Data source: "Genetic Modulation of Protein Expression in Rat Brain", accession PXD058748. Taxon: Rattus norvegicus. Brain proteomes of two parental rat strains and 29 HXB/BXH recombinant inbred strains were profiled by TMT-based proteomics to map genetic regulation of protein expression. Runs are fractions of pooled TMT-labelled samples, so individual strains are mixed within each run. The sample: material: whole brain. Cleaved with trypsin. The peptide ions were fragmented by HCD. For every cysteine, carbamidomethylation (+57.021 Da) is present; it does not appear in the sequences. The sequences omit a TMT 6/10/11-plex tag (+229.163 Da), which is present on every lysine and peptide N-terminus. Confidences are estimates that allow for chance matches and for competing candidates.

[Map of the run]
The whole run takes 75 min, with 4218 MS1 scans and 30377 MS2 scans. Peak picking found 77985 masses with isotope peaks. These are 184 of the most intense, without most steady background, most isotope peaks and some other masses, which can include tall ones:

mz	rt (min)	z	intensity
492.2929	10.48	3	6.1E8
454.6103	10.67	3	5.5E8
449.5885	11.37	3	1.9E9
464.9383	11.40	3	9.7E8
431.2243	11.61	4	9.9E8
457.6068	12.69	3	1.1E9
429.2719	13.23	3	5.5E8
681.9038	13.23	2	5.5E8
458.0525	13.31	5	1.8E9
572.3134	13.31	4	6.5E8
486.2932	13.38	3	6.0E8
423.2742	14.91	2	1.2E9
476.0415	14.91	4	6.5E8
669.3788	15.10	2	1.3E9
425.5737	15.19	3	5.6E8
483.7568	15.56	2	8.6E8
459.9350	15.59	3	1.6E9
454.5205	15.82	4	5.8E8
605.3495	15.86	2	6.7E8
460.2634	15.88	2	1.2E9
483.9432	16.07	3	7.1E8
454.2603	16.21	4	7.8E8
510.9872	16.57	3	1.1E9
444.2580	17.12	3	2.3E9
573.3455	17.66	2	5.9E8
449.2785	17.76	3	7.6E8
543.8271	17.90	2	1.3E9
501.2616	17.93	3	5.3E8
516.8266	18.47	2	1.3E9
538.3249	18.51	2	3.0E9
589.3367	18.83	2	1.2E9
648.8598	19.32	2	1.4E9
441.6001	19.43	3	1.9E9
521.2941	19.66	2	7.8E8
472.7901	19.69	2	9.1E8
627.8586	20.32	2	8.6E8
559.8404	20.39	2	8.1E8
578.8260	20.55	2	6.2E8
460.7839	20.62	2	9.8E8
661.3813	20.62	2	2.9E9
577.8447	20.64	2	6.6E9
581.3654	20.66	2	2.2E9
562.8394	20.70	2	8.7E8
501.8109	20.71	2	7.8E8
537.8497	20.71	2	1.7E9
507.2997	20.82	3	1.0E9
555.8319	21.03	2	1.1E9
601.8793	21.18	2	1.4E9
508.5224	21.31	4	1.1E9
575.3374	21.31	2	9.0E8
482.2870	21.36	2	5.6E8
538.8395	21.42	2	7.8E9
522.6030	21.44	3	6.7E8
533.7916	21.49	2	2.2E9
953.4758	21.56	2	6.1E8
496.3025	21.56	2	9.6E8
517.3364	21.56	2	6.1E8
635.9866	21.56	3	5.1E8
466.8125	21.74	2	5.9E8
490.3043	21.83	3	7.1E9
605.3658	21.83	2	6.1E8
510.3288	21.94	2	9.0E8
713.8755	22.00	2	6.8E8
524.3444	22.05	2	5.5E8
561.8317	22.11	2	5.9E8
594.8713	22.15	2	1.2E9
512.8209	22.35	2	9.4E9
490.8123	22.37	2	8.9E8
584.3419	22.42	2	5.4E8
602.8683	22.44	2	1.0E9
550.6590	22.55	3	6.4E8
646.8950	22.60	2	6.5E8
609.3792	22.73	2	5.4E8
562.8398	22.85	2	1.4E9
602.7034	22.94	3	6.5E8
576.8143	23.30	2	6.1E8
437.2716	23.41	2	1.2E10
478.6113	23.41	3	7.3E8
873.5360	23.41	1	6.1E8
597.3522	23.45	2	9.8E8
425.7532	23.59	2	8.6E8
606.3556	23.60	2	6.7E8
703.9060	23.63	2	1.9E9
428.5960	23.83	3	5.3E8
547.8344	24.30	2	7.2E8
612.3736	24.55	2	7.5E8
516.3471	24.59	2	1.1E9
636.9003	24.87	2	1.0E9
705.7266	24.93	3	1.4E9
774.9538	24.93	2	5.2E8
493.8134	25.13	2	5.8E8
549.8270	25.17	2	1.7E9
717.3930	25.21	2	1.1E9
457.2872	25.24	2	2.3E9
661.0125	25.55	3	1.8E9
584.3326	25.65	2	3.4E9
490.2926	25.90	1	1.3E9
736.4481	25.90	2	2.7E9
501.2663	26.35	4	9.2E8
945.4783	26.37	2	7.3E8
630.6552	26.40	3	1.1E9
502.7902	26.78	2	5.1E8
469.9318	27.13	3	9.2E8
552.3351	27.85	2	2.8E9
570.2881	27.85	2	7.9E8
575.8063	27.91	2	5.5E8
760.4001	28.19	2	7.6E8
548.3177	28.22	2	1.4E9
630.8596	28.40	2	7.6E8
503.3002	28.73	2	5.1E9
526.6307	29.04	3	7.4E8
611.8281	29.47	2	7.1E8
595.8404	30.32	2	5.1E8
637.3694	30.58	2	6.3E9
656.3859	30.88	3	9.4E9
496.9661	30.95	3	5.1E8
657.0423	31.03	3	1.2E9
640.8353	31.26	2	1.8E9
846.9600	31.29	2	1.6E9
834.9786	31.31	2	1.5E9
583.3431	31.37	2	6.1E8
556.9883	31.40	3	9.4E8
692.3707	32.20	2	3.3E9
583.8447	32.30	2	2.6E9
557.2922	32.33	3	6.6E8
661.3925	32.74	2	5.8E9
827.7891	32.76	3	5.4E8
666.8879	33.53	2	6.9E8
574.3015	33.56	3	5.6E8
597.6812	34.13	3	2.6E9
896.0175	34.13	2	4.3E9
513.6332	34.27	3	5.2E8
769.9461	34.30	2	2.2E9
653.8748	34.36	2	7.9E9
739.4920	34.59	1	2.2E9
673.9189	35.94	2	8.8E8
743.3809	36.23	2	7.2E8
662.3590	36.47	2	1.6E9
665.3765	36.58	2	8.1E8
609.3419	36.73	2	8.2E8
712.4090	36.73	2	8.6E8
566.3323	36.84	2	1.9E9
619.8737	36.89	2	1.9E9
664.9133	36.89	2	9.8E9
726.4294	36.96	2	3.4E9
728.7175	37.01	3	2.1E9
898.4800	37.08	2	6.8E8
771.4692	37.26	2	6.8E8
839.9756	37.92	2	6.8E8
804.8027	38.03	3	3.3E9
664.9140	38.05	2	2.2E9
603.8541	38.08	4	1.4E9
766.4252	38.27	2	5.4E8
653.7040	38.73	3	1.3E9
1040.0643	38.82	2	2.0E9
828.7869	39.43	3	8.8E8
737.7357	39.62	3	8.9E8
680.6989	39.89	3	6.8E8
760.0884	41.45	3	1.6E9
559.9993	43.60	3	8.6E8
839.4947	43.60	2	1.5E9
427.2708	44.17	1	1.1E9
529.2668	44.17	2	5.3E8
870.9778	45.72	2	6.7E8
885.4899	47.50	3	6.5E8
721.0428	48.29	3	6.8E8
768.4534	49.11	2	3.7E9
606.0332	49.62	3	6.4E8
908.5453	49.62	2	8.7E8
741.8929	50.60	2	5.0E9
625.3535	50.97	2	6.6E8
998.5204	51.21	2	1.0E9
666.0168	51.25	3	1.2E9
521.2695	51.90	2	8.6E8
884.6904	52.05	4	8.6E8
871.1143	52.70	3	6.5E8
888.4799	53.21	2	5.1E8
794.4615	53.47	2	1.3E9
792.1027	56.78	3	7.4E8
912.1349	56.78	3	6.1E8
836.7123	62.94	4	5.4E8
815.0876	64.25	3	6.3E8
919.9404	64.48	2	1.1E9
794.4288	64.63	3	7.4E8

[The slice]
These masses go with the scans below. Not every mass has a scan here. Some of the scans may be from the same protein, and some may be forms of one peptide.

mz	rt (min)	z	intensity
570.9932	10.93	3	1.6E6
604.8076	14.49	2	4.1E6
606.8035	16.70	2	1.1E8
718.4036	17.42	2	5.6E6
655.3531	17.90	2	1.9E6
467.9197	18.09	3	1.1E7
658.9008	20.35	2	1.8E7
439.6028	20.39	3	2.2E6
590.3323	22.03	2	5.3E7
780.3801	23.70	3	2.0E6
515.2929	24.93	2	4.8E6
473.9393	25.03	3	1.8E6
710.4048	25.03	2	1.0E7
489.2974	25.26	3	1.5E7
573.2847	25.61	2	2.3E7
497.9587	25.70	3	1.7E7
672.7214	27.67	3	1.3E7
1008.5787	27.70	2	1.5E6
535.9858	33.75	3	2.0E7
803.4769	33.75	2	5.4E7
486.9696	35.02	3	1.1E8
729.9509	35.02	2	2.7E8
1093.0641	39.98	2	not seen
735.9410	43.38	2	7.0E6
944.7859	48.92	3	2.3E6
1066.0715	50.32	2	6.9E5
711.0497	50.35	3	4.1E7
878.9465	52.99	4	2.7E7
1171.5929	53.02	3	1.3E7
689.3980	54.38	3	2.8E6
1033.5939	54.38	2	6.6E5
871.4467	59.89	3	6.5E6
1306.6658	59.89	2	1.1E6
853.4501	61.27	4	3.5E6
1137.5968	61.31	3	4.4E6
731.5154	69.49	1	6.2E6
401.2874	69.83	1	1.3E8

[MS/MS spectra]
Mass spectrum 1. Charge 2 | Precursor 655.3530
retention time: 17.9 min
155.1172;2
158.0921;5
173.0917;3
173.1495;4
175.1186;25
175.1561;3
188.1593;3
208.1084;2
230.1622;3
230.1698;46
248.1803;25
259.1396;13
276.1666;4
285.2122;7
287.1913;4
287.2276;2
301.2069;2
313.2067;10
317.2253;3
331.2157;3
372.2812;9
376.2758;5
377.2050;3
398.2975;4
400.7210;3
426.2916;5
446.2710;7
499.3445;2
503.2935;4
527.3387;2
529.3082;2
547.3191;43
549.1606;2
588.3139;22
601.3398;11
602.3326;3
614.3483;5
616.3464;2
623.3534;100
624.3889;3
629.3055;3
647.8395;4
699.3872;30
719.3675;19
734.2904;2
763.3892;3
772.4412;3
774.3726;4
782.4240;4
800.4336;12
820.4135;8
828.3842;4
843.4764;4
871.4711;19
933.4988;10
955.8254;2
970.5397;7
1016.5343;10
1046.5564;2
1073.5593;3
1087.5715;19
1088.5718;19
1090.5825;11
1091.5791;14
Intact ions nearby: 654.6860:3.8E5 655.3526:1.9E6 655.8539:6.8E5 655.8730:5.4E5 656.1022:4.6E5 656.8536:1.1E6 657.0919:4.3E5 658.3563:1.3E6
Plausible peptides:
- M[Oxidation]LTGDTAVTR (very high)
What each peak is:
- 623.35: precursor-CH4SO++
- 230.17: whole tag
- 547.32: y5+
- 699.39: b5-CH4SO+
- 175.12: y1+
- 871.47: b7-CH4SO+
- 719.37: y7+
- 259.14: y2-NH3+
- 800.43: b6-CH4SO+
- 933.50: y9+
- 1016.53: b8-H2O+
- 820.41: y8+
- 446.27: y4+
- 970.54: b8-CH4SO+
- 158.09: y1-NH3+
- 426.29: b2-CH4SO+
- 276.17: y2+
- 763.39: b5+
- 377.21: b1+
- 529.31: y5-H2O+
- 527.34: b3-CH4SO+

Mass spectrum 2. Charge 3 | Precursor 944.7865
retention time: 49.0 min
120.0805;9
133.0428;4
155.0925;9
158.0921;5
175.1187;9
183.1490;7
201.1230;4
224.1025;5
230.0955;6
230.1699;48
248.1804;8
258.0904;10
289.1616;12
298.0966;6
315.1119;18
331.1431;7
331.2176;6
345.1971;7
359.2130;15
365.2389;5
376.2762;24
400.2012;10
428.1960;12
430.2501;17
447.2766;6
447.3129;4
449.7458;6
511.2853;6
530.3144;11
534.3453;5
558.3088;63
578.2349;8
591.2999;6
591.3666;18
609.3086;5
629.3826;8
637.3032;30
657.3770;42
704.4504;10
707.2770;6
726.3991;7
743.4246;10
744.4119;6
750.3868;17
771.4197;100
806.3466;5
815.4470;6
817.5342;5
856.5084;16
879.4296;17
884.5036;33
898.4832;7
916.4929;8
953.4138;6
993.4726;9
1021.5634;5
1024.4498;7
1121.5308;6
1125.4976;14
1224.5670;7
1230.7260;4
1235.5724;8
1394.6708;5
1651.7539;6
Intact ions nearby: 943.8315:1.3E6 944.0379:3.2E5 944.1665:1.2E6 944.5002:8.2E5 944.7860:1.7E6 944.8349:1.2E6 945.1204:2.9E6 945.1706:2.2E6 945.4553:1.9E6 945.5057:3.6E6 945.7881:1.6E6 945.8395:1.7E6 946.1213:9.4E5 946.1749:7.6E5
Plausible peptides:
- EAQVNIHCPCGLVTAFVECEGGR (very high)
What each peak is:
- 771.42: b5+
- 558.31: b3+
- 230.17: whole tag
- 657.38: b4+
- 884.50: b6+
- 315.11: PCG internal
- 430.25: b2+
- 856.51: a6+
- 359.21: b1+
- 1125.50: y10+
- 428.20: PCGL internal
- 289.16: y3+
- 530.31: a3+
- 258.09: CP internal
- 743.42: a5+
- 120.08: immonium F
- 175.12: y1+
- 578.23: y5+
- 629.38: a4+
- 1224.57: y11+
- 1024.45: y9+
- 331.14: CGL internal
- 1651.75: y15+
- 230.10: CP-CO internal
- 298.10: HC internal
- 591.30: b8++
- 511.29: b7++
- 331.22: a1+
- 953.41: y8+
- 707.28: y6+
- 158.09: y1-NH3+
- 806.35: y7+
- 1021.56: b7+
- 1394.67: y13+
- 201.12: VT internal
- 133.04: immonium C(cam)

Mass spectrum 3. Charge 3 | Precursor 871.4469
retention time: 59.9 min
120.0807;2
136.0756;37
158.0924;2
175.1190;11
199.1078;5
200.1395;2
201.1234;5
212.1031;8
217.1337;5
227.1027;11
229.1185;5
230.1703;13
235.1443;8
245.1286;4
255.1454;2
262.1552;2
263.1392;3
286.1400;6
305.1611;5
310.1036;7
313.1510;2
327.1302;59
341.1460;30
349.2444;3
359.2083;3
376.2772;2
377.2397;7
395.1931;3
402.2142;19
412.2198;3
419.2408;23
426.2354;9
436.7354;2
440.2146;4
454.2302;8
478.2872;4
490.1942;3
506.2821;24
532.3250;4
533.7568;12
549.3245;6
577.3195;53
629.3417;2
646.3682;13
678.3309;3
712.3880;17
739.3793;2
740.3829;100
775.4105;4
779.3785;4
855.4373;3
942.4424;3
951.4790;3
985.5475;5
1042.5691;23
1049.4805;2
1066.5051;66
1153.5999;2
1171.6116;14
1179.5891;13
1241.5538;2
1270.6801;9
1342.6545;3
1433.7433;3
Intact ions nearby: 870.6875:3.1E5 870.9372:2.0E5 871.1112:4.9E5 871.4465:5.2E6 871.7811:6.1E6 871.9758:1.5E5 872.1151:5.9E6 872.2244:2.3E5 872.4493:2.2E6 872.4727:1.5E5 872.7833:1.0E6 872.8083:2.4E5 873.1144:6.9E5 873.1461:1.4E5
Plausible peptides:
- FEAYPNDLYVEGLPENIPFR (very high)
What each peak is:
- 740.38: b4+
- 1066.51: b7+
- 327.13: PND internal
- 577.32: b3+
- 136.08: immonium Y
- 341.15: PEN internal
- 506.28: b2+
- 1042.57: y9+
- 419.24: y3+
- 402.21: y3-NH3+
- 712.39: a4+
- 1171.61: y10+
- 1179.59: b8+
- 646.37: y5+
- 230.17: whole tag
- 175.12: y1+
- 227.10: PE internal
- 1270.68: y11+
- 212.10: PN internal
- 235.14: YV-CO internal
- 454.23: LPEN internal
- 377.24: b1+
- 549.32: a3+
- 286.14: VEG internal
- 217.13: PF-CO internal
- 199.11: PE-CO internal
- 201.12: DL-CO internal
- 985.55: y8+
- 229.12: DL internal
- 305.16: y2-NH3+
- 532.33: y4+
- 440.21: PNDL internal
- 775.41: y6+
- 478.29: a2+
- 245.13: PF internal
- 1342.65: b9+
- 951.48: b6+
- 1433.74: y12+
- 263.14: YV internal
- 855.44: y7-NH3+
- 490.19: YPND internal
- 349.24: a1+
- 629.34: y5-NH3+
- 1049.48: b7-NH3+
- 1153.60: y10-H2O+
- 436.74: y7++
- 120.08: immonium F
- 158.09: y1-NH3+

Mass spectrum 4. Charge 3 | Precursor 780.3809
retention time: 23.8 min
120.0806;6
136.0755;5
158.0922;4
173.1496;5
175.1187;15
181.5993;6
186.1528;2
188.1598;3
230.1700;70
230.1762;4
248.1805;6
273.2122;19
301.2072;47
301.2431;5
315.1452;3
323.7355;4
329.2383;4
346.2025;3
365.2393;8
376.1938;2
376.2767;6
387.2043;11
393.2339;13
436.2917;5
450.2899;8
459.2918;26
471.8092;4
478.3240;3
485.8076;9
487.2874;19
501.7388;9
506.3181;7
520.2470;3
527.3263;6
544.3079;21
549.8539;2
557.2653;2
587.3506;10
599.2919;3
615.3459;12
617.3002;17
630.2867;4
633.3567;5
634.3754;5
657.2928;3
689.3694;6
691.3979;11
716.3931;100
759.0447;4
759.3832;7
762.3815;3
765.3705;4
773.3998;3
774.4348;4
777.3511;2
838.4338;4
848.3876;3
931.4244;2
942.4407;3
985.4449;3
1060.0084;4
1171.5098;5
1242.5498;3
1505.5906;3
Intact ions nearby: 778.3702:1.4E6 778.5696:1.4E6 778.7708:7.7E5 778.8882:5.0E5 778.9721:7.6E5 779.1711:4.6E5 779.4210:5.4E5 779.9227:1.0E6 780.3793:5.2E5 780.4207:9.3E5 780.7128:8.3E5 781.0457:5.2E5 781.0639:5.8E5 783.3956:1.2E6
Plausible peptides:
- YLQGM[Oxidation]LEAGEGGDRPGSGGSR (very high)
What each peak is:
- 230.17: whole tag
- 617.30: y7+
- 175.12: y1+
- 393.23: b1+
- 691.40: b4+
- 387.20: y8++
- 501.74: y11++
- 365.24: a1+
- 506.32: b2+
- 759.38: precursor-CH4SO+++ M+1
- 136.08: immonium Y
- 1171.51: y13-NH3+
- 634.38: b3+
- 774.43: b5-CH4SO+
- 630.29: y14++
- 838.43: b5+
- 759.04: precursor-CH4SO+++
- 158.09: y1-NH3+
- 985.44: y11-NH3+
- 520.25: y6+
- 773.40: y8+
- 1242.55: y14-NH3+
- 599.29: y7-H2O+
- 478.32: a2+
- 376.19: y4+

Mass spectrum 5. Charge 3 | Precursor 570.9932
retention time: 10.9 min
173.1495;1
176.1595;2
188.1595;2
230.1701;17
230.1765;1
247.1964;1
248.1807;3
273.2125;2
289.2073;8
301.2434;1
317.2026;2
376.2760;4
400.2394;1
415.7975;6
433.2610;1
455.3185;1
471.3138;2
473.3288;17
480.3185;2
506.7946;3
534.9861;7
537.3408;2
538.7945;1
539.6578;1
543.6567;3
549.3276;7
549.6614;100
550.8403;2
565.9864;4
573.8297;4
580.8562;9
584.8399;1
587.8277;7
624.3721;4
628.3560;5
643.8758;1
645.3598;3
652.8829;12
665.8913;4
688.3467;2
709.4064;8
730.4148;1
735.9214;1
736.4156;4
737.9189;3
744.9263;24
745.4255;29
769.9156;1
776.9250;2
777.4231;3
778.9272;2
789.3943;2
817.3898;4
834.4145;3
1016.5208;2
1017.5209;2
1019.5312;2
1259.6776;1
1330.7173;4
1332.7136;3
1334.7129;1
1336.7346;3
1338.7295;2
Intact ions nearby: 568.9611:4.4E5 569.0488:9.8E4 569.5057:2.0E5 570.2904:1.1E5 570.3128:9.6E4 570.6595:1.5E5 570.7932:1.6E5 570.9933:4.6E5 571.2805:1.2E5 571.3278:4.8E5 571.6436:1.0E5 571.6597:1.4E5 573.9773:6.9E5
Plausible peptides:
- SM[Oxidation]SSNEKPK (very high)
What each peak is:
- 549.66: precursor-CH4SO+++
- 230.17: whole tag
- 473.33: y2+
- 580.86: y6++
- 289.21: a1+
- 415.80: y3++
- 624.37: y7++
- 817.39: b6-CH4SO+
- 376.28: y1+
- 480.32: y4++
- 537.34: y5++
- 317.20: b1+
- 688.35: b5-CH4SO+
- 471.31: y4-H2O++
- 455.32: y2-H2O+
- 400.24: b2-CH4SO+

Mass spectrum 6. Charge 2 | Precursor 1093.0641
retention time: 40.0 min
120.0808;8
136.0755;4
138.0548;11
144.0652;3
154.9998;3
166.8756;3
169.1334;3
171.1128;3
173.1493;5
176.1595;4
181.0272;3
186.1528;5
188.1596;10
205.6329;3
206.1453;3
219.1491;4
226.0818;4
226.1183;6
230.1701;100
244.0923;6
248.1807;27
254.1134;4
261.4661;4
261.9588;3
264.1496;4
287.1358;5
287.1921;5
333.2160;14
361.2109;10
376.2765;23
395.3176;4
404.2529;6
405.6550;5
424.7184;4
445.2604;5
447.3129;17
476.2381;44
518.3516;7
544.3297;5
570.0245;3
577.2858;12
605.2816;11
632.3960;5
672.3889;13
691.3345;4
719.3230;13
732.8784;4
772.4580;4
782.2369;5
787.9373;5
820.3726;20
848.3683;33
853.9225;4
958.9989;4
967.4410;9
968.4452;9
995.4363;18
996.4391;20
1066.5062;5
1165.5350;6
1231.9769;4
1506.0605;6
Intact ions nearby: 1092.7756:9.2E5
Plausible peptides:
- MDENEFVAVTSTNAAK (very high)
What each peak is:
- 230.17: whole tag
- 476.24: b2+
- 848.37: b5+
- 376.28: y1+
- 820.37: a5+
- 996.44: b6+ M+1
- 995.44: b6+
- 447.31: y2+
- 333.22: a1+
- 719.32: b4+
- 577.29: a3+
- 605.28: b3+
- 361.21: b1+
- 968.45: a6+ M+1
- 967.44: a6+
- 120.08: immonium F
- 518.35: y3+
- 1165.54: b8+
- 632.40: y4+
- 287.14: TNA internal
- 691.33: a4+

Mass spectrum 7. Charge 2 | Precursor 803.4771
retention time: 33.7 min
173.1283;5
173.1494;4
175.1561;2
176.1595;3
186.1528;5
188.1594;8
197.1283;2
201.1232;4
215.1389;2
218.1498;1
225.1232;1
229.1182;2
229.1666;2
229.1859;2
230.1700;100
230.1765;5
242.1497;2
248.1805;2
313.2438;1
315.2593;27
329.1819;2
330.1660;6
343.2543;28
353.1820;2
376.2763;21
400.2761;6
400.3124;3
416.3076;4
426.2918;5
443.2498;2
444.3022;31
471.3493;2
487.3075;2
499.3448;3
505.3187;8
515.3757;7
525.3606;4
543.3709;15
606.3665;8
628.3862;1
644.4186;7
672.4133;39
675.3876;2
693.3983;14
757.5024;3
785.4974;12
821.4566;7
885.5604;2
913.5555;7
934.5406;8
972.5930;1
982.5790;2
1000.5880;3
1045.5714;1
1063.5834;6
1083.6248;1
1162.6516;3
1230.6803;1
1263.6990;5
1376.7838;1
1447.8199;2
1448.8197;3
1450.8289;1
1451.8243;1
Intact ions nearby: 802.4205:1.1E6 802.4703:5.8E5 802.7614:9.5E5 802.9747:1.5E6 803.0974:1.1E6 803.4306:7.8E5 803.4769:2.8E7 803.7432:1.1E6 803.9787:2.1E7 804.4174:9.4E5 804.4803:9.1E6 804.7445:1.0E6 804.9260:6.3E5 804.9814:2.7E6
Plausible peptides:
- ITVELQSTEK (very high)
What each peak is:
- 230.17: whole tag
- 672.41: b4+
- 444.30: b2+
- 343.25: b1+
- 315.26: a1+
- 376.28: y1+
- 543.37: b3+
- 693.40: y4+
- 785.50: b5+
- 505.32: y2+
- 934.54: y6+
- 606.37: y3+
- 913.56: b6+
- 644.42: a4+
- 515.38: a3+
- 821.46: y5+
- 330.17: TVE internal
- 1063.58: y7+
- 173.13: TV-CO internal
- 1263.70: y9+
- 426.29: b2-H2O+
- 201.12: TV internal
- 525.36: b3-H2O+
- 416.31: a2+
- 1162.65: y8+
- 1000.59: b7+
- 757.50: a5+
- 982.58: b7-H2O+
- 229.12: VE internal
- 487.31: y2-H2O+
- 885.56: a6+
- 242.15: LQ internal
- 329.18: LQS internal
- 443.25: TVEL internal
- 675.39: y4-H2O+
- 1045.57: y7-H2O+
- 1083.62: b8-H2O+
- 972.59: a7+
- 1230.68: b9+

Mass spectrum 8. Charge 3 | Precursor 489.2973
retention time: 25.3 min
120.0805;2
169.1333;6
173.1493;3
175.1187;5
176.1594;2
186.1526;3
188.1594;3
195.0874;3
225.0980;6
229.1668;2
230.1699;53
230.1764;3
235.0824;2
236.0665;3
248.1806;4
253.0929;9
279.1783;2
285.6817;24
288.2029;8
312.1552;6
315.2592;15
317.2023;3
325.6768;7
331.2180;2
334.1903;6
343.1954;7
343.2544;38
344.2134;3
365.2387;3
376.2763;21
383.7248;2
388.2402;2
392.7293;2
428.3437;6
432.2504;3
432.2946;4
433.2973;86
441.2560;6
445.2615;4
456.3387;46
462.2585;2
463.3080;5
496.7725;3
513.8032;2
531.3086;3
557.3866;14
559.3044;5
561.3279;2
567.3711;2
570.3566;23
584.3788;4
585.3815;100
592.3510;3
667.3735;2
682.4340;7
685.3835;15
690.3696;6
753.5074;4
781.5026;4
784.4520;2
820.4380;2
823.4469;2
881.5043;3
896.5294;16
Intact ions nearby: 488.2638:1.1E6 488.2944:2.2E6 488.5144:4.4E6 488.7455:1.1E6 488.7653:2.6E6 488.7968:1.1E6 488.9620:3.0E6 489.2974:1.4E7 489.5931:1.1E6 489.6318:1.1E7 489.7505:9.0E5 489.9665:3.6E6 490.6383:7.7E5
Plausible peptides:
- LLEPVDHGK (very high)
What each peak is:
- 585.38: b3+
- 433.30: y2+
- 230.17: whole tag
- 456.34: b2+
- 343.25: b1+
- 285.68: y3++
- 570.36: y3+
- 376.28: y1+
- 896.53: b6+
- 315.26: a1+
- 685.38: y4+
- 557.39: a3+
- 253.09: DH internal
- 682.43: b4+
- 343.20: y4++
- 312.16: PVD internal
- 441.26: y6++
- 428.34: a2+
- 225.10: DH-CO internal
- 334.19: y4-H2O++
- 781.50: b5+
- 753.51: a5+
- 881.50: y6+
- 496.77: y7-H2O++
- 195.09: HG internal
- 432.25: y6-H2O++
- 667.37: y4-H2O+
- 784.45: y5+
- 392.73: y5++
- 567.37: b3-H2O+
- 383.72: y5-H2O++

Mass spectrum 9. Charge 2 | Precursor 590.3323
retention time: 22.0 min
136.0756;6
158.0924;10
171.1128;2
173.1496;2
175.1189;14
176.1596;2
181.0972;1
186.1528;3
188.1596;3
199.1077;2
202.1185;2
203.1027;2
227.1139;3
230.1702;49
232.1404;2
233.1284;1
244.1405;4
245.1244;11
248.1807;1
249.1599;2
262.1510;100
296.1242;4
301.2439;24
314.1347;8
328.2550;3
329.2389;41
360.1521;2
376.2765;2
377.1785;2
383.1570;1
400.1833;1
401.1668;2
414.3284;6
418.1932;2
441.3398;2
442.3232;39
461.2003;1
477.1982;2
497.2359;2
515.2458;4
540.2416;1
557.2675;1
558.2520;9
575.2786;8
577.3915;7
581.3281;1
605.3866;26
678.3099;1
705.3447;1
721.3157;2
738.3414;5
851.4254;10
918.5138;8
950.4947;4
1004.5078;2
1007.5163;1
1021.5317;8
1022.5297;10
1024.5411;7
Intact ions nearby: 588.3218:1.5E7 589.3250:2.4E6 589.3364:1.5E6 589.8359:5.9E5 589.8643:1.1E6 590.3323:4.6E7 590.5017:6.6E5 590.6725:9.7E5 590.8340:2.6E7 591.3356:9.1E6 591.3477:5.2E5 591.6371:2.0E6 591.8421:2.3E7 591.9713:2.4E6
Plausible peptides:
- VIYPTDSR (very high)
What each peak is:
- 262.15: y2+
- 230.17: whole tag
- 329.24: b1+
- 442.32: b2+
- 605.39: b3+
- 301.24: a1+
- 175.12: y1+
- 245.12: y2-NH3+
- 851.43: y7+
- 158.09: y1-NH3+
- 558.25: y5-NH3+
- 575.28: y5+
- 918.51: b6+
- 314.13: PTD internal
- 577.39: a3+
- 136.08: immonium Y
- 414.33: a2+
- 738.34: y6+
- 296.12: PTD-H2O internal
- 244.14: y2-H2O+
- 360.15: y3-NH3+
- 401.17: PTDS internal
- 171.11: PT-CO internal
- 721.32: y6-NH3+
- 199.11: PT internal
- 477.20: YPTD internal
- 377.18: y3+
- 181.10: PT-H2O internal
- 581.33: precursor-H2O++
- 557.27: y5-H2O+
- 461.20: y4-NH3+

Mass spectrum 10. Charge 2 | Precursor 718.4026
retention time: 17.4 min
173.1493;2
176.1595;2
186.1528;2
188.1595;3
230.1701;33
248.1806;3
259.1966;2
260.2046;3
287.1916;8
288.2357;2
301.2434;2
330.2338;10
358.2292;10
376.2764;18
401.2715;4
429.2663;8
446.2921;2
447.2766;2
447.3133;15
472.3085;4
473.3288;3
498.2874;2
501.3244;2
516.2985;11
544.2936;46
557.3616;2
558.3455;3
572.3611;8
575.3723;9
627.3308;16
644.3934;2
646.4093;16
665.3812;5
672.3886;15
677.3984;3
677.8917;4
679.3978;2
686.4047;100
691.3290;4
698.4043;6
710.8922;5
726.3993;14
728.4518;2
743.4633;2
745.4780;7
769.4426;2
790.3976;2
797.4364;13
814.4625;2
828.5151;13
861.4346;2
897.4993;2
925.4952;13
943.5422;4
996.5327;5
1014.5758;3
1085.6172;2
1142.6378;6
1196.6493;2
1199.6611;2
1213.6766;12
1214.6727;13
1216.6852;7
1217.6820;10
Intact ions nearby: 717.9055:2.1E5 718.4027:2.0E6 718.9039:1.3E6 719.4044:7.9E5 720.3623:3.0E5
Plausible peptides:
- GAADM[Oxidation]VAQAK (very high)
What each peak is:
- 686.40: precursor-CH4SO++
- 544.29: b4+
- 230.17: whole tag
- 376.28: y1+
- 646.41: y4+
- 627.33: b5-CH4SO+
- 447.31: y2+
- 726.40: b6-CH4SO+
- 828.52: y6-CH4SO+
- 925.50: b8-CH4SO+
- 797.44: b7-CH4SO+
- 516.30: a4+
- 358.23: b2+
- 330.23: a2+
- 575.37: y3+
- 287.19: b1+
- 429.27: b3+
- 745.48: y5+
- 996.53: b9-CH4SO+
- 401.27: a3+
- 943.54: y7-CH4SO+
- 691.33: b5+
- 558.35: y3-NH3+
- 1014.58: y8-CH4SO+
- 1085.62: y9-CH4SO+
- 259.20: a1+
- 728.45: y5-NH3+
- 790.40: b6+
- 557.36: y3-H2O+
- 861.43: b7+

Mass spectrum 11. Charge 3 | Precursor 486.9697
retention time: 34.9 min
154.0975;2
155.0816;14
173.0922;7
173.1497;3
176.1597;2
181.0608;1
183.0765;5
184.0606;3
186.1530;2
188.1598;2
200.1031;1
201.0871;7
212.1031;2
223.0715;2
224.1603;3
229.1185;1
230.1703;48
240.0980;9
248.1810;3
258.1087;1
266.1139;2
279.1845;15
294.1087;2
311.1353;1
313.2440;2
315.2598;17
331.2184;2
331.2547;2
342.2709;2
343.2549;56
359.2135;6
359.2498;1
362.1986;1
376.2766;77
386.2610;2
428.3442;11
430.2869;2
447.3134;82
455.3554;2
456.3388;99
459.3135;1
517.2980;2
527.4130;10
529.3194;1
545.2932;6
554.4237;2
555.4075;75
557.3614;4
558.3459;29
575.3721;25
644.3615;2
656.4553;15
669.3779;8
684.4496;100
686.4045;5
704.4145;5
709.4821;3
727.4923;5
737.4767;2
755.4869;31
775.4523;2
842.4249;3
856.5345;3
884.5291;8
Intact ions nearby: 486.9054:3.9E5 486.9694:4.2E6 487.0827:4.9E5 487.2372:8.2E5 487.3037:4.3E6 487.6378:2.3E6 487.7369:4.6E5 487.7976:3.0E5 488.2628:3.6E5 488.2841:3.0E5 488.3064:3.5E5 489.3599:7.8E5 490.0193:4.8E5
Plausible peptides:
- LLVEAEQAK (very high)
What each peak is:
- 684.45: b4+
- 456.34: b2+
- 447.31: y2+
- 376.28: y1+
- 555.41: b3+
- 343.25: b1+
- 230.17: whole tag
- 755.49: b5+
- 558.35: y3-NH3+
- 575.37: y3+
- 315.26: a1+
- 656.46: a4+
- 428.34: a2+
- 527.41: a3+
- 240.10: EQ-H2O internal
- 884.53: b6+
- 173.09: EA-CO internal
- 201.09: EA internal
- 686.40: y4-H2O+
- 727.49: a5+
- 183.08: EA-H2O internal
- 704.41: y4+
- 557.36: y3-H2O+
- 856.53: a6+
- 224.16: y2++
- 775.45: y5+
- 430.29: y2-NH3+
- 737.48: b5-H2O+
- 359.25: y1-NH3+
- 200.10: QA internal
- 258.11: EQ internal
- 229.12: VE internal

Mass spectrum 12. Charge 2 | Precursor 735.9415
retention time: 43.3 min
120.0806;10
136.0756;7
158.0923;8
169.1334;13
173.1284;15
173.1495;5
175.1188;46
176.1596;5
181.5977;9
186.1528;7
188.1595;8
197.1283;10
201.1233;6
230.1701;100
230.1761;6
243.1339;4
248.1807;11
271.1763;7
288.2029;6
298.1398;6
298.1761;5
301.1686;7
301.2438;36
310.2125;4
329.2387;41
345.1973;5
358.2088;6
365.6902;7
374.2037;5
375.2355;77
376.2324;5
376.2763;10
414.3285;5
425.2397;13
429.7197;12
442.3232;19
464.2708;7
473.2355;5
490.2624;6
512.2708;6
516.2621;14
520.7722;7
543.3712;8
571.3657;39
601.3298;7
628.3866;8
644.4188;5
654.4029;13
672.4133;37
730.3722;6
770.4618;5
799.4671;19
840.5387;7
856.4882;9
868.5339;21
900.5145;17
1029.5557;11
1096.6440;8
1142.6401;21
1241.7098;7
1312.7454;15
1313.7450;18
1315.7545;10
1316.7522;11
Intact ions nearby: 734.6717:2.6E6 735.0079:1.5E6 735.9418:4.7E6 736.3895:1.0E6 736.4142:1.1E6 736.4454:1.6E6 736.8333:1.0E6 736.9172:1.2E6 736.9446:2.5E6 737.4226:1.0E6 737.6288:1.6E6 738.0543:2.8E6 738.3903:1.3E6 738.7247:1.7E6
Plausible peptides:
- VLETPVIDSIR (very high)
What each peak is:
- 230.17: whole tag
- 375.24: y3+
- 175.12: y1+
- 329.24: b1+
- 571.37: b3+
- 672.41: b4+
- 301.24: a1+
- 1142.64: y10+
- 868.53: b6+
- 442.32: b2+
- 799.47: y7+
- 900.51: y8+
- 173.13: SI-CO internal
- 654.40: b4-H2O+
- 425.24: PVID internal
- 169.13: PV-CO internal
- 1029.56: y9+
- 197.13: PV internal
- 543.37: a3+
- 1096.64: b8+
- 158.09: y1-NH3+
- 840.54: a6+
- 271.18: y2-NH3+
- 490.26: y4+
- 288.20: y2+
- 358.21: y3-NH3+
- 201.12: SI internal
- 512.27: PVIDS internal
- 298.18: TPV internal
- 644.42: a4+
- 414.33: a2+
- 473.24: y4-NH3+
- 243.13: LE internal
- 310.21: PVI internal

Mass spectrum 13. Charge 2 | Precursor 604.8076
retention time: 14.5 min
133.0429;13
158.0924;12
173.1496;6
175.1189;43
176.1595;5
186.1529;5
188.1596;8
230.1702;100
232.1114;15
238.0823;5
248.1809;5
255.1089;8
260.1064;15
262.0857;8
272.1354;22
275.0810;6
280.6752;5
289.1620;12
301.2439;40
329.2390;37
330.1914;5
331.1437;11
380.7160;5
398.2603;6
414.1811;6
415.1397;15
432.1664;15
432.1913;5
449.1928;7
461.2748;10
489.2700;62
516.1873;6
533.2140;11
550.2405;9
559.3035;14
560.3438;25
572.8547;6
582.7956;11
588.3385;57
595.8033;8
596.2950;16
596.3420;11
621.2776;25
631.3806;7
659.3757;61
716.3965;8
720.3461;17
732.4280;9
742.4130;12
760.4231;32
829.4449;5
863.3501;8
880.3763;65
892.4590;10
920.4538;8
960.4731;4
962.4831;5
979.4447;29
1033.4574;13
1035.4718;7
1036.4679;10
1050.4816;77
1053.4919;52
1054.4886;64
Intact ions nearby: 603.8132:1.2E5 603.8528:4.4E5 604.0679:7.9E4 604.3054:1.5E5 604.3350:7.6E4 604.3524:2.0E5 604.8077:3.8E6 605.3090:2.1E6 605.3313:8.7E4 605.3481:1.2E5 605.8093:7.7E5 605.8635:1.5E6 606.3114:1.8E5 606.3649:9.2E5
Plausible peptides:
- VCVATCNR (very high)
What each peak is:
- 230.17: whole tag
- 880.38: y7+
- 489.27: b2+
- 659.38: b4+
- 588.34: b3+
- 175.12: y1+
- 301.24: a1+
- 329.24: b1+
- 760.42: b5+
- 560.34: a3+
- 621.28: y5+
- 272.14: y2-NH3+
- 720.35: y6+
- 596.30: precursor-NH3++
- 432.17: y3-NH3+
- 232.11: CV-CO internal
- 260.11: CV internal
- 133.04: immonium C(cam)
- 742.41: b5-H2O+
- 158.09: y1-NH3+
- 289.16: y2+
- 533.21: y4-NH3+
- 331.14: CVA internal
- 892.46: a6+
- 461.27: a2+
- 550.24: y4+
- 732.43: a5+
- 920.45: b6+
- 863.35: y7-NH3+
- 595.80: precursor-H2O++
- 262.09: TC internal
- 449.19: y3+
- 631.38: a4+
- 275.08: CN internal
- 432.19: CVAT internal

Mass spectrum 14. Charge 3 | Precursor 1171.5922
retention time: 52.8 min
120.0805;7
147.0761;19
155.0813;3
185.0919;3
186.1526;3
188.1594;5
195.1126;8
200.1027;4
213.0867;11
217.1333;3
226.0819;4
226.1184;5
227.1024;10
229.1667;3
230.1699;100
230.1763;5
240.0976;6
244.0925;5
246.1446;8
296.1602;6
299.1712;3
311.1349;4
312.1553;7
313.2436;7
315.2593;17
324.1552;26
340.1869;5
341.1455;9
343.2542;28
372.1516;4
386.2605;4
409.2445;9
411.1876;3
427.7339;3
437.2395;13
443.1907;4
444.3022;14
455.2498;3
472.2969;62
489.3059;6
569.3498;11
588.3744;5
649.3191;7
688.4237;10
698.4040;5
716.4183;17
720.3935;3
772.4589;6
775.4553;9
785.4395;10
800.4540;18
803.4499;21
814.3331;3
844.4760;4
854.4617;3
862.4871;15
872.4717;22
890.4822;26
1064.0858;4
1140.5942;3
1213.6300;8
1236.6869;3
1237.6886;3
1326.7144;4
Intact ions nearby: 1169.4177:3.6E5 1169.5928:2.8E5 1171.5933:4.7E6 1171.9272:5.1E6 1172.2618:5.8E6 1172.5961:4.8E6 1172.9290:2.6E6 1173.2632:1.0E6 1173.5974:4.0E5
Plausible peptides:
- IEPFSSPPELPDVMKPQDSGGSANEQAVQ (high)
What each peak is:
- 230.17: whole tag
- 472.30: b2+
- 343.25: b1+
- 324.16: PPE internal
- 890.48: b6+
- 872.47: b6-H2O+
- 803.45: b5+
- 147.08: y1+
- 800.45: PDVMK internal
- 716.42: b4+
- 315.26: a1+
- 862.49: a6+
- 444.30: a2+
- 437.24: PPEL internal
- 569.35: b3+
- 213.09: PD internal
- 227.10: EP internal
- 785.44: b5-H2O+
- 688.42: a4+
- 775.46: a5+
- 341.15: PQD internal
- 246.14: y2+
- 1213.63: b9+
- 195.11: PP internal
- 120.08: immonium F
- 312.16: PDV internal
- 649.32: PPELPD internal
- 489.31: MK internal
- 340.19: PEL internal
- 244.09: QD internal
- 226.12: PQ internal
- 588.37: VMK internal
- 698.40: b4-H2O+
- 1326.71: b10+
- 372.15: NEQ internal
- 200.10: QA internal
- 443.19: ANEQ internal
- 185.09: SP internal
- 299.17: y3-H2O+
- 411.19: SPPE internal

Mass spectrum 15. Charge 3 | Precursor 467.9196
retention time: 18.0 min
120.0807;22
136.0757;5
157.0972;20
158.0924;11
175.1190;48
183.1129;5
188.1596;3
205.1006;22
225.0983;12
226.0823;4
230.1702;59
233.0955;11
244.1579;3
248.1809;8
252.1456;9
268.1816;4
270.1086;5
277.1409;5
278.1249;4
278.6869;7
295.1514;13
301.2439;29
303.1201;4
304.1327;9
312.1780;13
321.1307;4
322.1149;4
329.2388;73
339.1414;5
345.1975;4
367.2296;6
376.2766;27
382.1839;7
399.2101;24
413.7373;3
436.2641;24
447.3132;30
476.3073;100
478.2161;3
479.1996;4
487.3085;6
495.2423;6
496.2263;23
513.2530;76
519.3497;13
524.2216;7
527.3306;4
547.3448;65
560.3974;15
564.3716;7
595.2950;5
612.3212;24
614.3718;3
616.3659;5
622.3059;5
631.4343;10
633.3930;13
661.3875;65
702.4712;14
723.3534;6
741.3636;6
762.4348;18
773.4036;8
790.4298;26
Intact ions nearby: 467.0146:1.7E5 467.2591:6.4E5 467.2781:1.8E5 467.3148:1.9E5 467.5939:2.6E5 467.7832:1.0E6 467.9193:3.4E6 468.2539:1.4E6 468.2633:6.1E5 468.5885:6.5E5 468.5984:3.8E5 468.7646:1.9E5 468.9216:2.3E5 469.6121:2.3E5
Plausible peptides:
- VFANEVNSHR (very high)
What each peak is:
- 476.31: b2+
- 513.25: y4+
- 329.24: b1+
- 661.39: b4+
- 547.34: b3+
- 230.17: whole tag
- 175.12: y1+
- 301.24: a1+
- 790.43: b5+
- 399.21: y3+
- 612.32: y5+
- 496.23: y4-NH3+
- 120.08: immonium F
- 762.43: a5+
- 633.39: a4+
- 519.35: a3+
- 295.15: y2-NH3+
- 312.18: y2+
- 225.10: SH internal
- 158.09: y1-NH3+
- 773.40: b5-NH3+
- 382.18: y3-NH3+
- 741.36: y6+
- 723.35: y6-H2O+
- 495.24: y4-H2O+
- 595.30: y5-NH3+
- 339.14: NSH internal
- 321.13: NSH-H2O internal

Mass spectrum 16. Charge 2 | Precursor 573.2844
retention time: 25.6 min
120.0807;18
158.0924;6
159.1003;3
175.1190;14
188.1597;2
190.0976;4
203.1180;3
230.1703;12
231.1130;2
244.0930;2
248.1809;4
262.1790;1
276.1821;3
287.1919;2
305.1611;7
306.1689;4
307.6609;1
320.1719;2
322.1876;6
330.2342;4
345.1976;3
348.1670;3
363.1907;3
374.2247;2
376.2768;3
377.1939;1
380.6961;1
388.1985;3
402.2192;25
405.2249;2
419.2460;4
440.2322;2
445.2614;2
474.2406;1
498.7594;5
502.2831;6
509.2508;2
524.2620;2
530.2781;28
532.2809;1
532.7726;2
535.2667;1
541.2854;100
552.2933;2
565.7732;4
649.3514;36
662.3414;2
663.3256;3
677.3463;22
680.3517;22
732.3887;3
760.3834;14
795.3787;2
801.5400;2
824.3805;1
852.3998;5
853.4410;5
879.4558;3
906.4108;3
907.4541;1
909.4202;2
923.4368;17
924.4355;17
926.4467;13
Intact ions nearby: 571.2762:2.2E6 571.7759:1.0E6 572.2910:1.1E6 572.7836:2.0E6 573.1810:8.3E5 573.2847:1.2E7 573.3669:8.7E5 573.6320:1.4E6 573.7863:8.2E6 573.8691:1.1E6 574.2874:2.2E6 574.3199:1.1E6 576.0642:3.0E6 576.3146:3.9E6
Plausible peptides:
- GDQFM[Oxidation]FR (very high)
What each peak is:
- 541.29: precursor-CH4SO++
- 649.35: a4+
- 530.28: b3+
- 402.22: b2+
- 677.35: b4+
- 680.35: y5-CH4SO+
- 120.08: immonium F
- 175.12: y1+
- 760.38: b5-CH4SO+
- 230.17: whole tag
- 305.16: y2-NH3+
- 322.19: y2+
- 502.28: a3+
- 158.09: y1-NH3+
- 405.22: y3-CH4SO+
- 552.29: y4-CH4SO+
- 287.19: b1+
- 795.38: y6-CH4SO+
- 374.22: a2+
- 907.45: b6-CH4SO+
- 824.38: b5+

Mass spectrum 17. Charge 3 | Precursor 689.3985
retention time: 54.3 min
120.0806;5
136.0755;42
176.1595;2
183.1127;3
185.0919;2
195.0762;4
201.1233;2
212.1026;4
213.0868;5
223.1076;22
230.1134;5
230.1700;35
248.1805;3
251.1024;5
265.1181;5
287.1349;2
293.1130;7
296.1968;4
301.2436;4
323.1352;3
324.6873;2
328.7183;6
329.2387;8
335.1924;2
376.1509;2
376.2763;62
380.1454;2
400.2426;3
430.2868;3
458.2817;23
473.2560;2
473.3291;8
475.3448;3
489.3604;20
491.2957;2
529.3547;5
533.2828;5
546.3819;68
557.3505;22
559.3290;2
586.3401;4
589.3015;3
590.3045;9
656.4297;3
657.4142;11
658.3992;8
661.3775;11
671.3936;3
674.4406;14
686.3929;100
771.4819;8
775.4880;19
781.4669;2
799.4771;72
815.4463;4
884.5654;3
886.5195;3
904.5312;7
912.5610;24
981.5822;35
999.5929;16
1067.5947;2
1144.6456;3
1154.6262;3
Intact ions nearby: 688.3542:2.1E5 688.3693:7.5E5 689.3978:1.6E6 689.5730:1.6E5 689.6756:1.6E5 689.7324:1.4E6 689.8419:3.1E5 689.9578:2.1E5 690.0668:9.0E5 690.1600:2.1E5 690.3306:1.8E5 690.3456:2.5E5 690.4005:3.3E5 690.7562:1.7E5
Plausible peptides:
- VEVELLSYETQGLK (very high)
What each peak is:
- 686.39: b4+
- 799.48: b5+
- 546.38: y3+
- 376.28: y1+
- 136.08: immonium Y
- 230.17: whole tag
- 981.58: b7-H2O+
- 912.56: b6+
- 458.28: b2+
- 557.35: b3+
- 223.11: SY-CO internal
- 489.36: y2+
- 775.49: y5+
- 999.59: b7+
- 674.44: y4+
- 657.41: y4-NH3+
- 658.40: a4+
- 329.24: b1+
- 771.48: a5+
- 293.11: YE internal
- 904.53: y6+
- 230.11: TQ internal
- 251.10: SY internal
- 265.12: YE-CO internal
- 529.35: a3+
- 301.24: a1+
- 212.10: TQ-H2O internal
- 656.43: y4-H2O+
- 430.29: a2+
- 183.11: LS-H2O internal
- 1144.65: b8-H2O+
- 1154.63: y8+
- 884.57: a6+
- 886.52: y6-H2O+
- 201.12: LS internal
- 781.47: b5-H2O+
- 1067.59: y7+
- 380.15: SYE internal
- 287.13: TQG internal

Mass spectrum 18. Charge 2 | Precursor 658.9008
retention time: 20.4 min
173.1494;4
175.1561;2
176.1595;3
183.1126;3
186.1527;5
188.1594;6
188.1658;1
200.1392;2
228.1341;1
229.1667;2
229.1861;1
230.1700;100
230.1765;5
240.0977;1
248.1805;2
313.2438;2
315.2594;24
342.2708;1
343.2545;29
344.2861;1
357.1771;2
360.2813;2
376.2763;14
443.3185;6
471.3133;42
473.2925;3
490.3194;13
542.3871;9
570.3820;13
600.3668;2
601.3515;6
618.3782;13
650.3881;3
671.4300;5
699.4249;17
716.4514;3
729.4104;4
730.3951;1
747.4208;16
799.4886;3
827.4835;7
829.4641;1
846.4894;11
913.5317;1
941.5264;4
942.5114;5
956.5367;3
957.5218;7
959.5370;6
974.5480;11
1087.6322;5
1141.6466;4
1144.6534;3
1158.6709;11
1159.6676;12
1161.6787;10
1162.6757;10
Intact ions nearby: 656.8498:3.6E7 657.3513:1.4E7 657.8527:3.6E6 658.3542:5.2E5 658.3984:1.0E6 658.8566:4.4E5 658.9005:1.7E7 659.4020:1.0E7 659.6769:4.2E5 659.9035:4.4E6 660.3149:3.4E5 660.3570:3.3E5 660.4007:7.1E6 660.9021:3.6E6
Plausible peptides:
- IQVEQNK (very high)
What each peak is:
- 230.17: whole tag
- 471.31: b2+
- 343.25: b1+
- 315.26: a1+
- 699.42: b4+
- 747.42: y4+
- 376.28: y1+
- 490.32: y2+
- 618.38: y3+
- 570.38: b3+
- 974.55: y6+
- 846.49: y5+
- 542.39: a3+
- 827.48: b5+
- 957.52: y6-NH3+
- 601.35: y3-NH3+
- 443.32: a2+
- 671.43: a4+
- 941.53: b6+
- 729.41: y4-H2O+
- 650.39: precursor-NH3++
- 956.54: y6-H2O+
- 473.29: y2-NH3+
- 799.49: a5+
- 200.14: QV-CO internal
- 357.18: QVE internal
- 600.37: y3-H2O+
- 228.13: QV internal
- 913.53: a6+
- 730.40: y4-NH3+
- 829.46: y5-NH3+

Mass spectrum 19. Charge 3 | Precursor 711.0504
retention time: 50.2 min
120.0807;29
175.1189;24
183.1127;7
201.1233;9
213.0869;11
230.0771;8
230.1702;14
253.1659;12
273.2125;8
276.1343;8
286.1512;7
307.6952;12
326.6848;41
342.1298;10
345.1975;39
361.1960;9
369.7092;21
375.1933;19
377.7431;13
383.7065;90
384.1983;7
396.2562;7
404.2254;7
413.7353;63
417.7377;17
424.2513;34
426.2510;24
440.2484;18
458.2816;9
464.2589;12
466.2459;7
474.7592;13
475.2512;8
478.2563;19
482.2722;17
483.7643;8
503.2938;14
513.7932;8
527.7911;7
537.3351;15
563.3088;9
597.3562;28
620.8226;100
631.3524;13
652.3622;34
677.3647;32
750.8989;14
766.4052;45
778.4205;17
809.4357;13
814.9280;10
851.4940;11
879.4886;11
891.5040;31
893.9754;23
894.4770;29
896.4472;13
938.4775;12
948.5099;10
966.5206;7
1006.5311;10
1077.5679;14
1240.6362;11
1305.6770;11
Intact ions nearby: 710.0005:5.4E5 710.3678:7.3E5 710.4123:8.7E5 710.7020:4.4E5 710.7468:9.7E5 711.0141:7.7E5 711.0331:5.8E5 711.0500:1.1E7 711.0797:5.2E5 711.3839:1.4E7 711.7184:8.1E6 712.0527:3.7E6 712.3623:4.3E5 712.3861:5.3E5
Plausible peptides:
- DLRPDEVADLFQVTQR (very high)
What each peak is:
- 620.82: b9++
- 413.74: b5++
- 345.20: b1+
- 677.36: b10++
- 891.50: y7+
- 894.48: y15++ M+1
- 120.08: immonium F
- 597.36: b3-NH3+
- 175.12: y1+
- 893.98: y15++
- 478.26: b6++
- 482.27: LRPD internal
- 778.42: y6+
- 230.17: whole tag
- 1077.57: y9+
- 750.90: b11++
- 503.29: y4+
- 809.44: b5-NH3+
- 631.35: y5+
- 307.70: b3++
- 938.48: b6-NH3+
- 1240.64: b9+
- 213.09: PD internal
- 1305.68: y11+
- 342.13: PDE internal
- 814.93: b12++
- 1006.53: y8+
- 458.28: b2+
- 201.12: VT internal
- 563.31: b8++
- 276.13: FQ internal
- 404.23: y3+
- 527.79: b7++
- 183.11: VT-H2O internal
- 286.15: y2-NH3+

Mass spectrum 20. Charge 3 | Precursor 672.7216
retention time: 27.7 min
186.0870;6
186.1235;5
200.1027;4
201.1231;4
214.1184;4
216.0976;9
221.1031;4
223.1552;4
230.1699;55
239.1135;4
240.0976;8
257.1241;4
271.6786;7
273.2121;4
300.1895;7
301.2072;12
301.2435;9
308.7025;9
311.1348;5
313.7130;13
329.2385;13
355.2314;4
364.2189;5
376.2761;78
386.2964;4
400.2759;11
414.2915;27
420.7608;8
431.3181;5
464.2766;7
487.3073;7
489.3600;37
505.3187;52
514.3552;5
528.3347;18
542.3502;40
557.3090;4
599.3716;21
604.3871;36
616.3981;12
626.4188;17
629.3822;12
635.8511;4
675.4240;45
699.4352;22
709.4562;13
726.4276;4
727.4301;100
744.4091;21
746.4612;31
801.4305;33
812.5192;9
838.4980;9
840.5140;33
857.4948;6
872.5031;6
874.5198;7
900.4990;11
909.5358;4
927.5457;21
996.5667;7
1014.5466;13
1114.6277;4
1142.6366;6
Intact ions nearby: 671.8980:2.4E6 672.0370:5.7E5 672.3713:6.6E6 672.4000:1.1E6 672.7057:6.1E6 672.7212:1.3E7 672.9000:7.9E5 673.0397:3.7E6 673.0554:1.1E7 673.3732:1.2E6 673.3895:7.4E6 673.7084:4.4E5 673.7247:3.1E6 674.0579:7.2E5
Plausible peptides:
- ALQGQISSQQAAVEK (very high)
What each peak is:
- 727.43: b5+
- 376.28: y1+
- 230.17: whole tag
- 505.32: y2+
- 675.42: y4+
- 542.35: b3+
- 604.39: y3+
- 840.51: b6+
- 746.46: y5+
- 414.29: b2+
- 699.44: a5+
- 927.55: b7+
- 599.37: b4+
- 301.21: b1+
- 216.10: SQ internal
- 812.52: a6+
- 996.57: b8-H2O+
- 487.31: y2-H2O+
- 874.52: y6+
- 186.09: QG internal
- 1142.64: b9+
- 857.49: y6-NH3+
- 514.36: a3+
- 386.30: a2+
- 909.54: b7-H2O+
- 200.10: QA internal
- 257.12: QQ internal
- 201.12: IS internal
- 273.21: a1+

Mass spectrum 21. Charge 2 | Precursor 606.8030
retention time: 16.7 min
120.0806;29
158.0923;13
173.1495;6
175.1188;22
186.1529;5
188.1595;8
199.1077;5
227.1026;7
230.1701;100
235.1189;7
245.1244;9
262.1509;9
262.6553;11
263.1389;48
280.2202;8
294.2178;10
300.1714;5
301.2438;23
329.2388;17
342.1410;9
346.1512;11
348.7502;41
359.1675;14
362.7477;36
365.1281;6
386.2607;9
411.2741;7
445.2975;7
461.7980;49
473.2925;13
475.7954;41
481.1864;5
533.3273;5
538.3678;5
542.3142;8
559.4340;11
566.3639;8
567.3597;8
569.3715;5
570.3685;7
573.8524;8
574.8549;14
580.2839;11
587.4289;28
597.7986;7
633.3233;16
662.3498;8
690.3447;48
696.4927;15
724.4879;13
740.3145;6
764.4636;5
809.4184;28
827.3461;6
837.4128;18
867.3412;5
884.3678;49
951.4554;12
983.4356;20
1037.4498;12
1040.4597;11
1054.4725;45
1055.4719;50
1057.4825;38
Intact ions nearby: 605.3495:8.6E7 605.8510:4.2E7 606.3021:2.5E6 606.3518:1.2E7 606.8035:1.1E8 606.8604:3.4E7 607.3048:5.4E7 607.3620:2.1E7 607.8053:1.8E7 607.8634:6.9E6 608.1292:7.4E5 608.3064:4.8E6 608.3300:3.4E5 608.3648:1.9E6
Plausible peptides:
- VGSCGFNSR (very high)
What each peak is:
- 230.17: whole tag
- 884.37: y8+
- 690.34: b5+
- 120.08: immonium F
- 809.42: a6+
- 301.24: a1+
- 175.12: y1+
- 837.41: b6+
- 329.24: b1+
- 633.32: b4+
- 359.17: y3-NH3+
- 158.09: y1-NH3+
- 473.29: b3+
- 951.46: b7+
- 580.28: y5+
- 245.12: y2-NH3+
- 262.15: y2+
- 386.26: b2+
- 662.35: a5+
- 597.80: precursor-H2O++
- 445.30: a3+
- 740.31: y6+
- 827.35: y7+
- 365.13: CGF internal
- 867.34: y8-NH3+

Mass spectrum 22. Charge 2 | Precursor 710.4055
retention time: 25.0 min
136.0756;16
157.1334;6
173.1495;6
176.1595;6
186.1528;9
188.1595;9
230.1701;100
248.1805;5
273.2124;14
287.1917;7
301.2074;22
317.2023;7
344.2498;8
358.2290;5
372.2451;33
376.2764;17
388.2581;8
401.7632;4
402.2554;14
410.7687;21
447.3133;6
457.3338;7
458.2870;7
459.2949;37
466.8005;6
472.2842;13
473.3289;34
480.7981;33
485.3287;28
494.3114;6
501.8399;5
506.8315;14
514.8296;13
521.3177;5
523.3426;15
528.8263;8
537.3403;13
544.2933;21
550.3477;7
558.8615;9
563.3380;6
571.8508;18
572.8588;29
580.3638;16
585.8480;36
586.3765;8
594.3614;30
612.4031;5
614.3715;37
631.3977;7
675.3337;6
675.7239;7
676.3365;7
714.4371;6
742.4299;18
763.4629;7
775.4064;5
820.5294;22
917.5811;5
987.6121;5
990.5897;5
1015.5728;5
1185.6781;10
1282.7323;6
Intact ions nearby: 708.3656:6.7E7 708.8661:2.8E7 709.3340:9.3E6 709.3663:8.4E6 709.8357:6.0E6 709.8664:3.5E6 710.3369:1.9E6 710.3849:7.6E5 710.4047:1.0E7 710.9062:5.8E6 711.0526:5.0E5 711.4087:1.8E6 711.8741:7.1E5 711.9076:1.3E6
Compared with scan 10, the neutral mass is about 15.99 Da lighter. Shared peaks include that scan's b1+, b2+, b4+, y1+ and y2+. Moved by the same mass: that scan's b5+ to 675.33.
Plausible peptides:
- GAADMVAQAK (high)
What each peak is:
- 230.17: whole tag
- 544.29: b4+
- 376.28: y1+
- 287.19: b1+
- 447.31: y2+
- 675.33: b5+
- 358.23: b2+

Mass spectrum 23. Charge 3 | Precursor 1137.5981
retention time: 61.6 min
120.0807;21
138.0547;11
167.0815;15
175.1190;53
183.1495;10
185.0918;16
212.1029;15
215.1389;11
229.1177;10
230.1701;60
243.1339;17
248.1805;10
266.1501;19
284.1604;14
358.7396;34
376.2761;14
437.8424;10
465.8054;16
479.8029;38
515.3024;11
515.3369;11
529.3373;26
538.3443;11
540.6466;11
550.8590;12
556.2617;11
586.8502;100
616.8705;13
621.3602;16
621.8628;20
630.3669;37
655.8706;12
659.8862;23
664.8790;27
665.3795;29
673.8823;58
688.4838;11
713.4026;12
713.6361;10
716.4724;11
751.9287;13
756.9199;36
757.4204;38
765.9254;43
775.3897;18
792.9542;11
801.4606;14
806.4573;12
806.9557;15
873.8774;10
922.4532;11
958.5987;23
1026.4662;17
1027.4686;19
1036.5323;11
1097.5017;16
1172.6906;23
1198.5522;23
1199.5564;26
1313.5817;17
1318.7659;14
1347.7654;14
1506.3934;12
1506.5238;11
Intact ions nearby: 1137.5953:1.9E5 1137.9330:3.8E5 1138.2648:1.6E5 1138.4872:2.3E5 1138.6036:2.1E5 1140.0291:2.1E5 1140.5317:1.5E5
Plausible peptides:
- KEIEVDSSPSVLEILDTAGTEQFASMR (high)
What each peak is:
- 586.85: b6++
- 230.17: whole tag
- 673.88: b8++
- 175.12: y1+
- 765.93: b10++
- 479.80: b4++
- 757.42: b10-H2O++ M+1
- 630.37: b7++
- 756.92: b10-H2O++
- 358.74: b2++
- 665.38: b8-H2O++ M+1
- 664.88: b8-H2O++
- 1199.56: y11+ M+1
- 529.34: b5++
- 1172.69: b6+
- 1198.55: y11+
- 958.60: b4+
- 120.08: immonium F
- 621.86: b7-H2O++ M+1
- 1027.47: y9+ M+1
- 266.15: PSV-H2O internal
- 1026.47: y9+
- 243.13: EI internal
- 1313.58: y12+
- 621.36: b7-H2O++
- 1097.50: y10+
- 185.09: SP internal
- 806.96: b11-H2O++ M+1
- 167.08: SP-H2O internal
- 284.16: PSV internal
- 713.40: b9-H2O++
- 806.46: b11-H2O++
- 716.47: b2+
- 215.14: EI-CO internal
- 229.12: EV internal

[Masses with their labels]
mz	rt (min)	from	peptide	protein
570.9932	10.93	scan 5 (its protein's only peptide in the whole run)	SM[Oxidation]SSNEKPK	Lman1 (rests on one peptide)
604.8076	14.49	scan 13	VCVATCNR	Gne
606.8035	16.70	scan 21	VGSCGFNSR	Slc27a1
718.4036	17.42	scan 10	GAADM[Oxidation]VAQAK	Dpysl4
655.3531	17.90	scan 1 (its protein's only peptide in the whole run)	M[Oxidation]LTGDTAVTR	Abca1 (rests on one peptide)
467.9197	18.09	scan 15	VFANEVNSHR	Dst
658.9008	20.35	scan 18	IQVEQNK	Dst
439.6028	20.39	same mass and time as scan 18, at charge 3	IQVEQNK	Dst
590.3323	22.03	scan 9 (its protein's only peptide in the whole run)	VIYPTDSR	Slc44a2 (rests on one peptide)
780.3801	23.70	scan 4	YLQGM[Oxidation]LEAGEGGDRPGSGGSR	Pdlim4
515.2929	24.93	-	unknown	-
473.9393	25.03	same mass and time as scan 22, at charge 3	GAADMVAQAK	Dpysl4
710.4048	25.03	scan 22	GAADMVAQAK	Dpysl4
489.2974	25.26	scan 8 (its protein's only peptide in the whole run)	LLEPVDHGK	Ddx46 (rests on one peptide)
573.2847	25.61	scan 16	GDQFM[Oxidation]FR	Camk4
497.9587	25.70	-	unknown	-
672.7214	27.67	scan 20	ALQGQISSQQAAVEK	Dst
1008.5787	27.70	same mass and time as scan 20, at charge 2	ALQGQISSQQAAVEK	Dst
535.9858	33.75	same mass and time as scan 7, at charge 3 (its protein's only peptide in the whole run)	ITVELQSTEK	Inpp1 (rests on one peptide)
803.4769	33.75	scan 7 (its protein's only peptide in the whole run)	ITVELQSTEK	Inpp1 (rests on one peptide)
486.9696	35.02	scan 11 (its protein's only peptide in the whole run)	LLVEAEQAK	Hapln1 (rests on one peptide)
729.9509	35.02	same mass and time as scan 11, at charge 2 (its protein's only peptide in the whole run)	LLVEAEQAK	Hapln1 (rests on one peptide)
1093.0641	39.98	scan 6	MDENEFVAVTSTNAAK	Dpysl4
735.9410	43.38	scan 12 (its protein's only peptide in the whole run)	VLETPVIDSIR	Tmem94 (rests on one peptide)
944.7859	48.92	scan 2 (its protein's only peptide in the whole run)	EAQVNIHCPCGLVTAFVECEGGR	L3hypdh (rests on one peptide)
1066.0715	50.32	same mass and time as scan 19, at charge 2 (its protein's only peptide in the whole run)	DLRPDEVADLFQVTQR	Fhit (rests on one peptide)
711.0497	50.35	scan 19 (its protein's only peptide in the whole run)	DLRPDEVADLFQVTQR	Fhit (rests on one peptide)
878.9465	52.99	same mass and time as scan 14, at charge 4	IEPFSSPPELPDVMKPQDSGGSANEQAVQ	Elob
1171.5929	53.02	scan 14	IEPFSSPPELPDVMKPQDSGGSANEQAVQ	Elob
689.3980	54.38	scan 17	VEVELLSYETQGLK	Dst
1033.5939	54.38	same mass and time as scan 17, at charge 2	VEVELLSYETQGLK	Dst
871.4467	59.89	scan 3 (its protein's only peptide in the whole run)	FEAYPNDLYVEGLPENIPFR	Gtf2i (rests on one peptide)
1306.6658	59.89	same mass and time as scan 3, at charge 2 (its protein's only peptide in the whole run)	FEAYPNDLYVEGLPENIPFR	Gtf2i (rests on one peptide)
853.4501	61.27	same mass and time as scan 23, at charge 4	KEIEVDSSPSVLEILDTAGTEQFASMR	Rap2a
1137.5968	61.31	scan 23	KEIEVDSSPSVLEILDTAGTEQFASMR	Rap2a
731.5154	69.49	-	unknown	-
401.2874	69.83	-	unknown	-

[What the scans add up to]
- Scans 6, 10 and 22: 2 peptides of Dihydropyrimidinase-related protein 4 (Dpysl4, Q62951). These scans cover residues 251-260 and 367-382 of its 564 residues.
- Scans 15, 17, 18 and 20: 4 peptides of Dystonin (Dst, A0A8I5ZQD4). These scans cover residues 4184-4198, 4646-4652, 5831-5844 and 6733-6742 of its 7701 residues.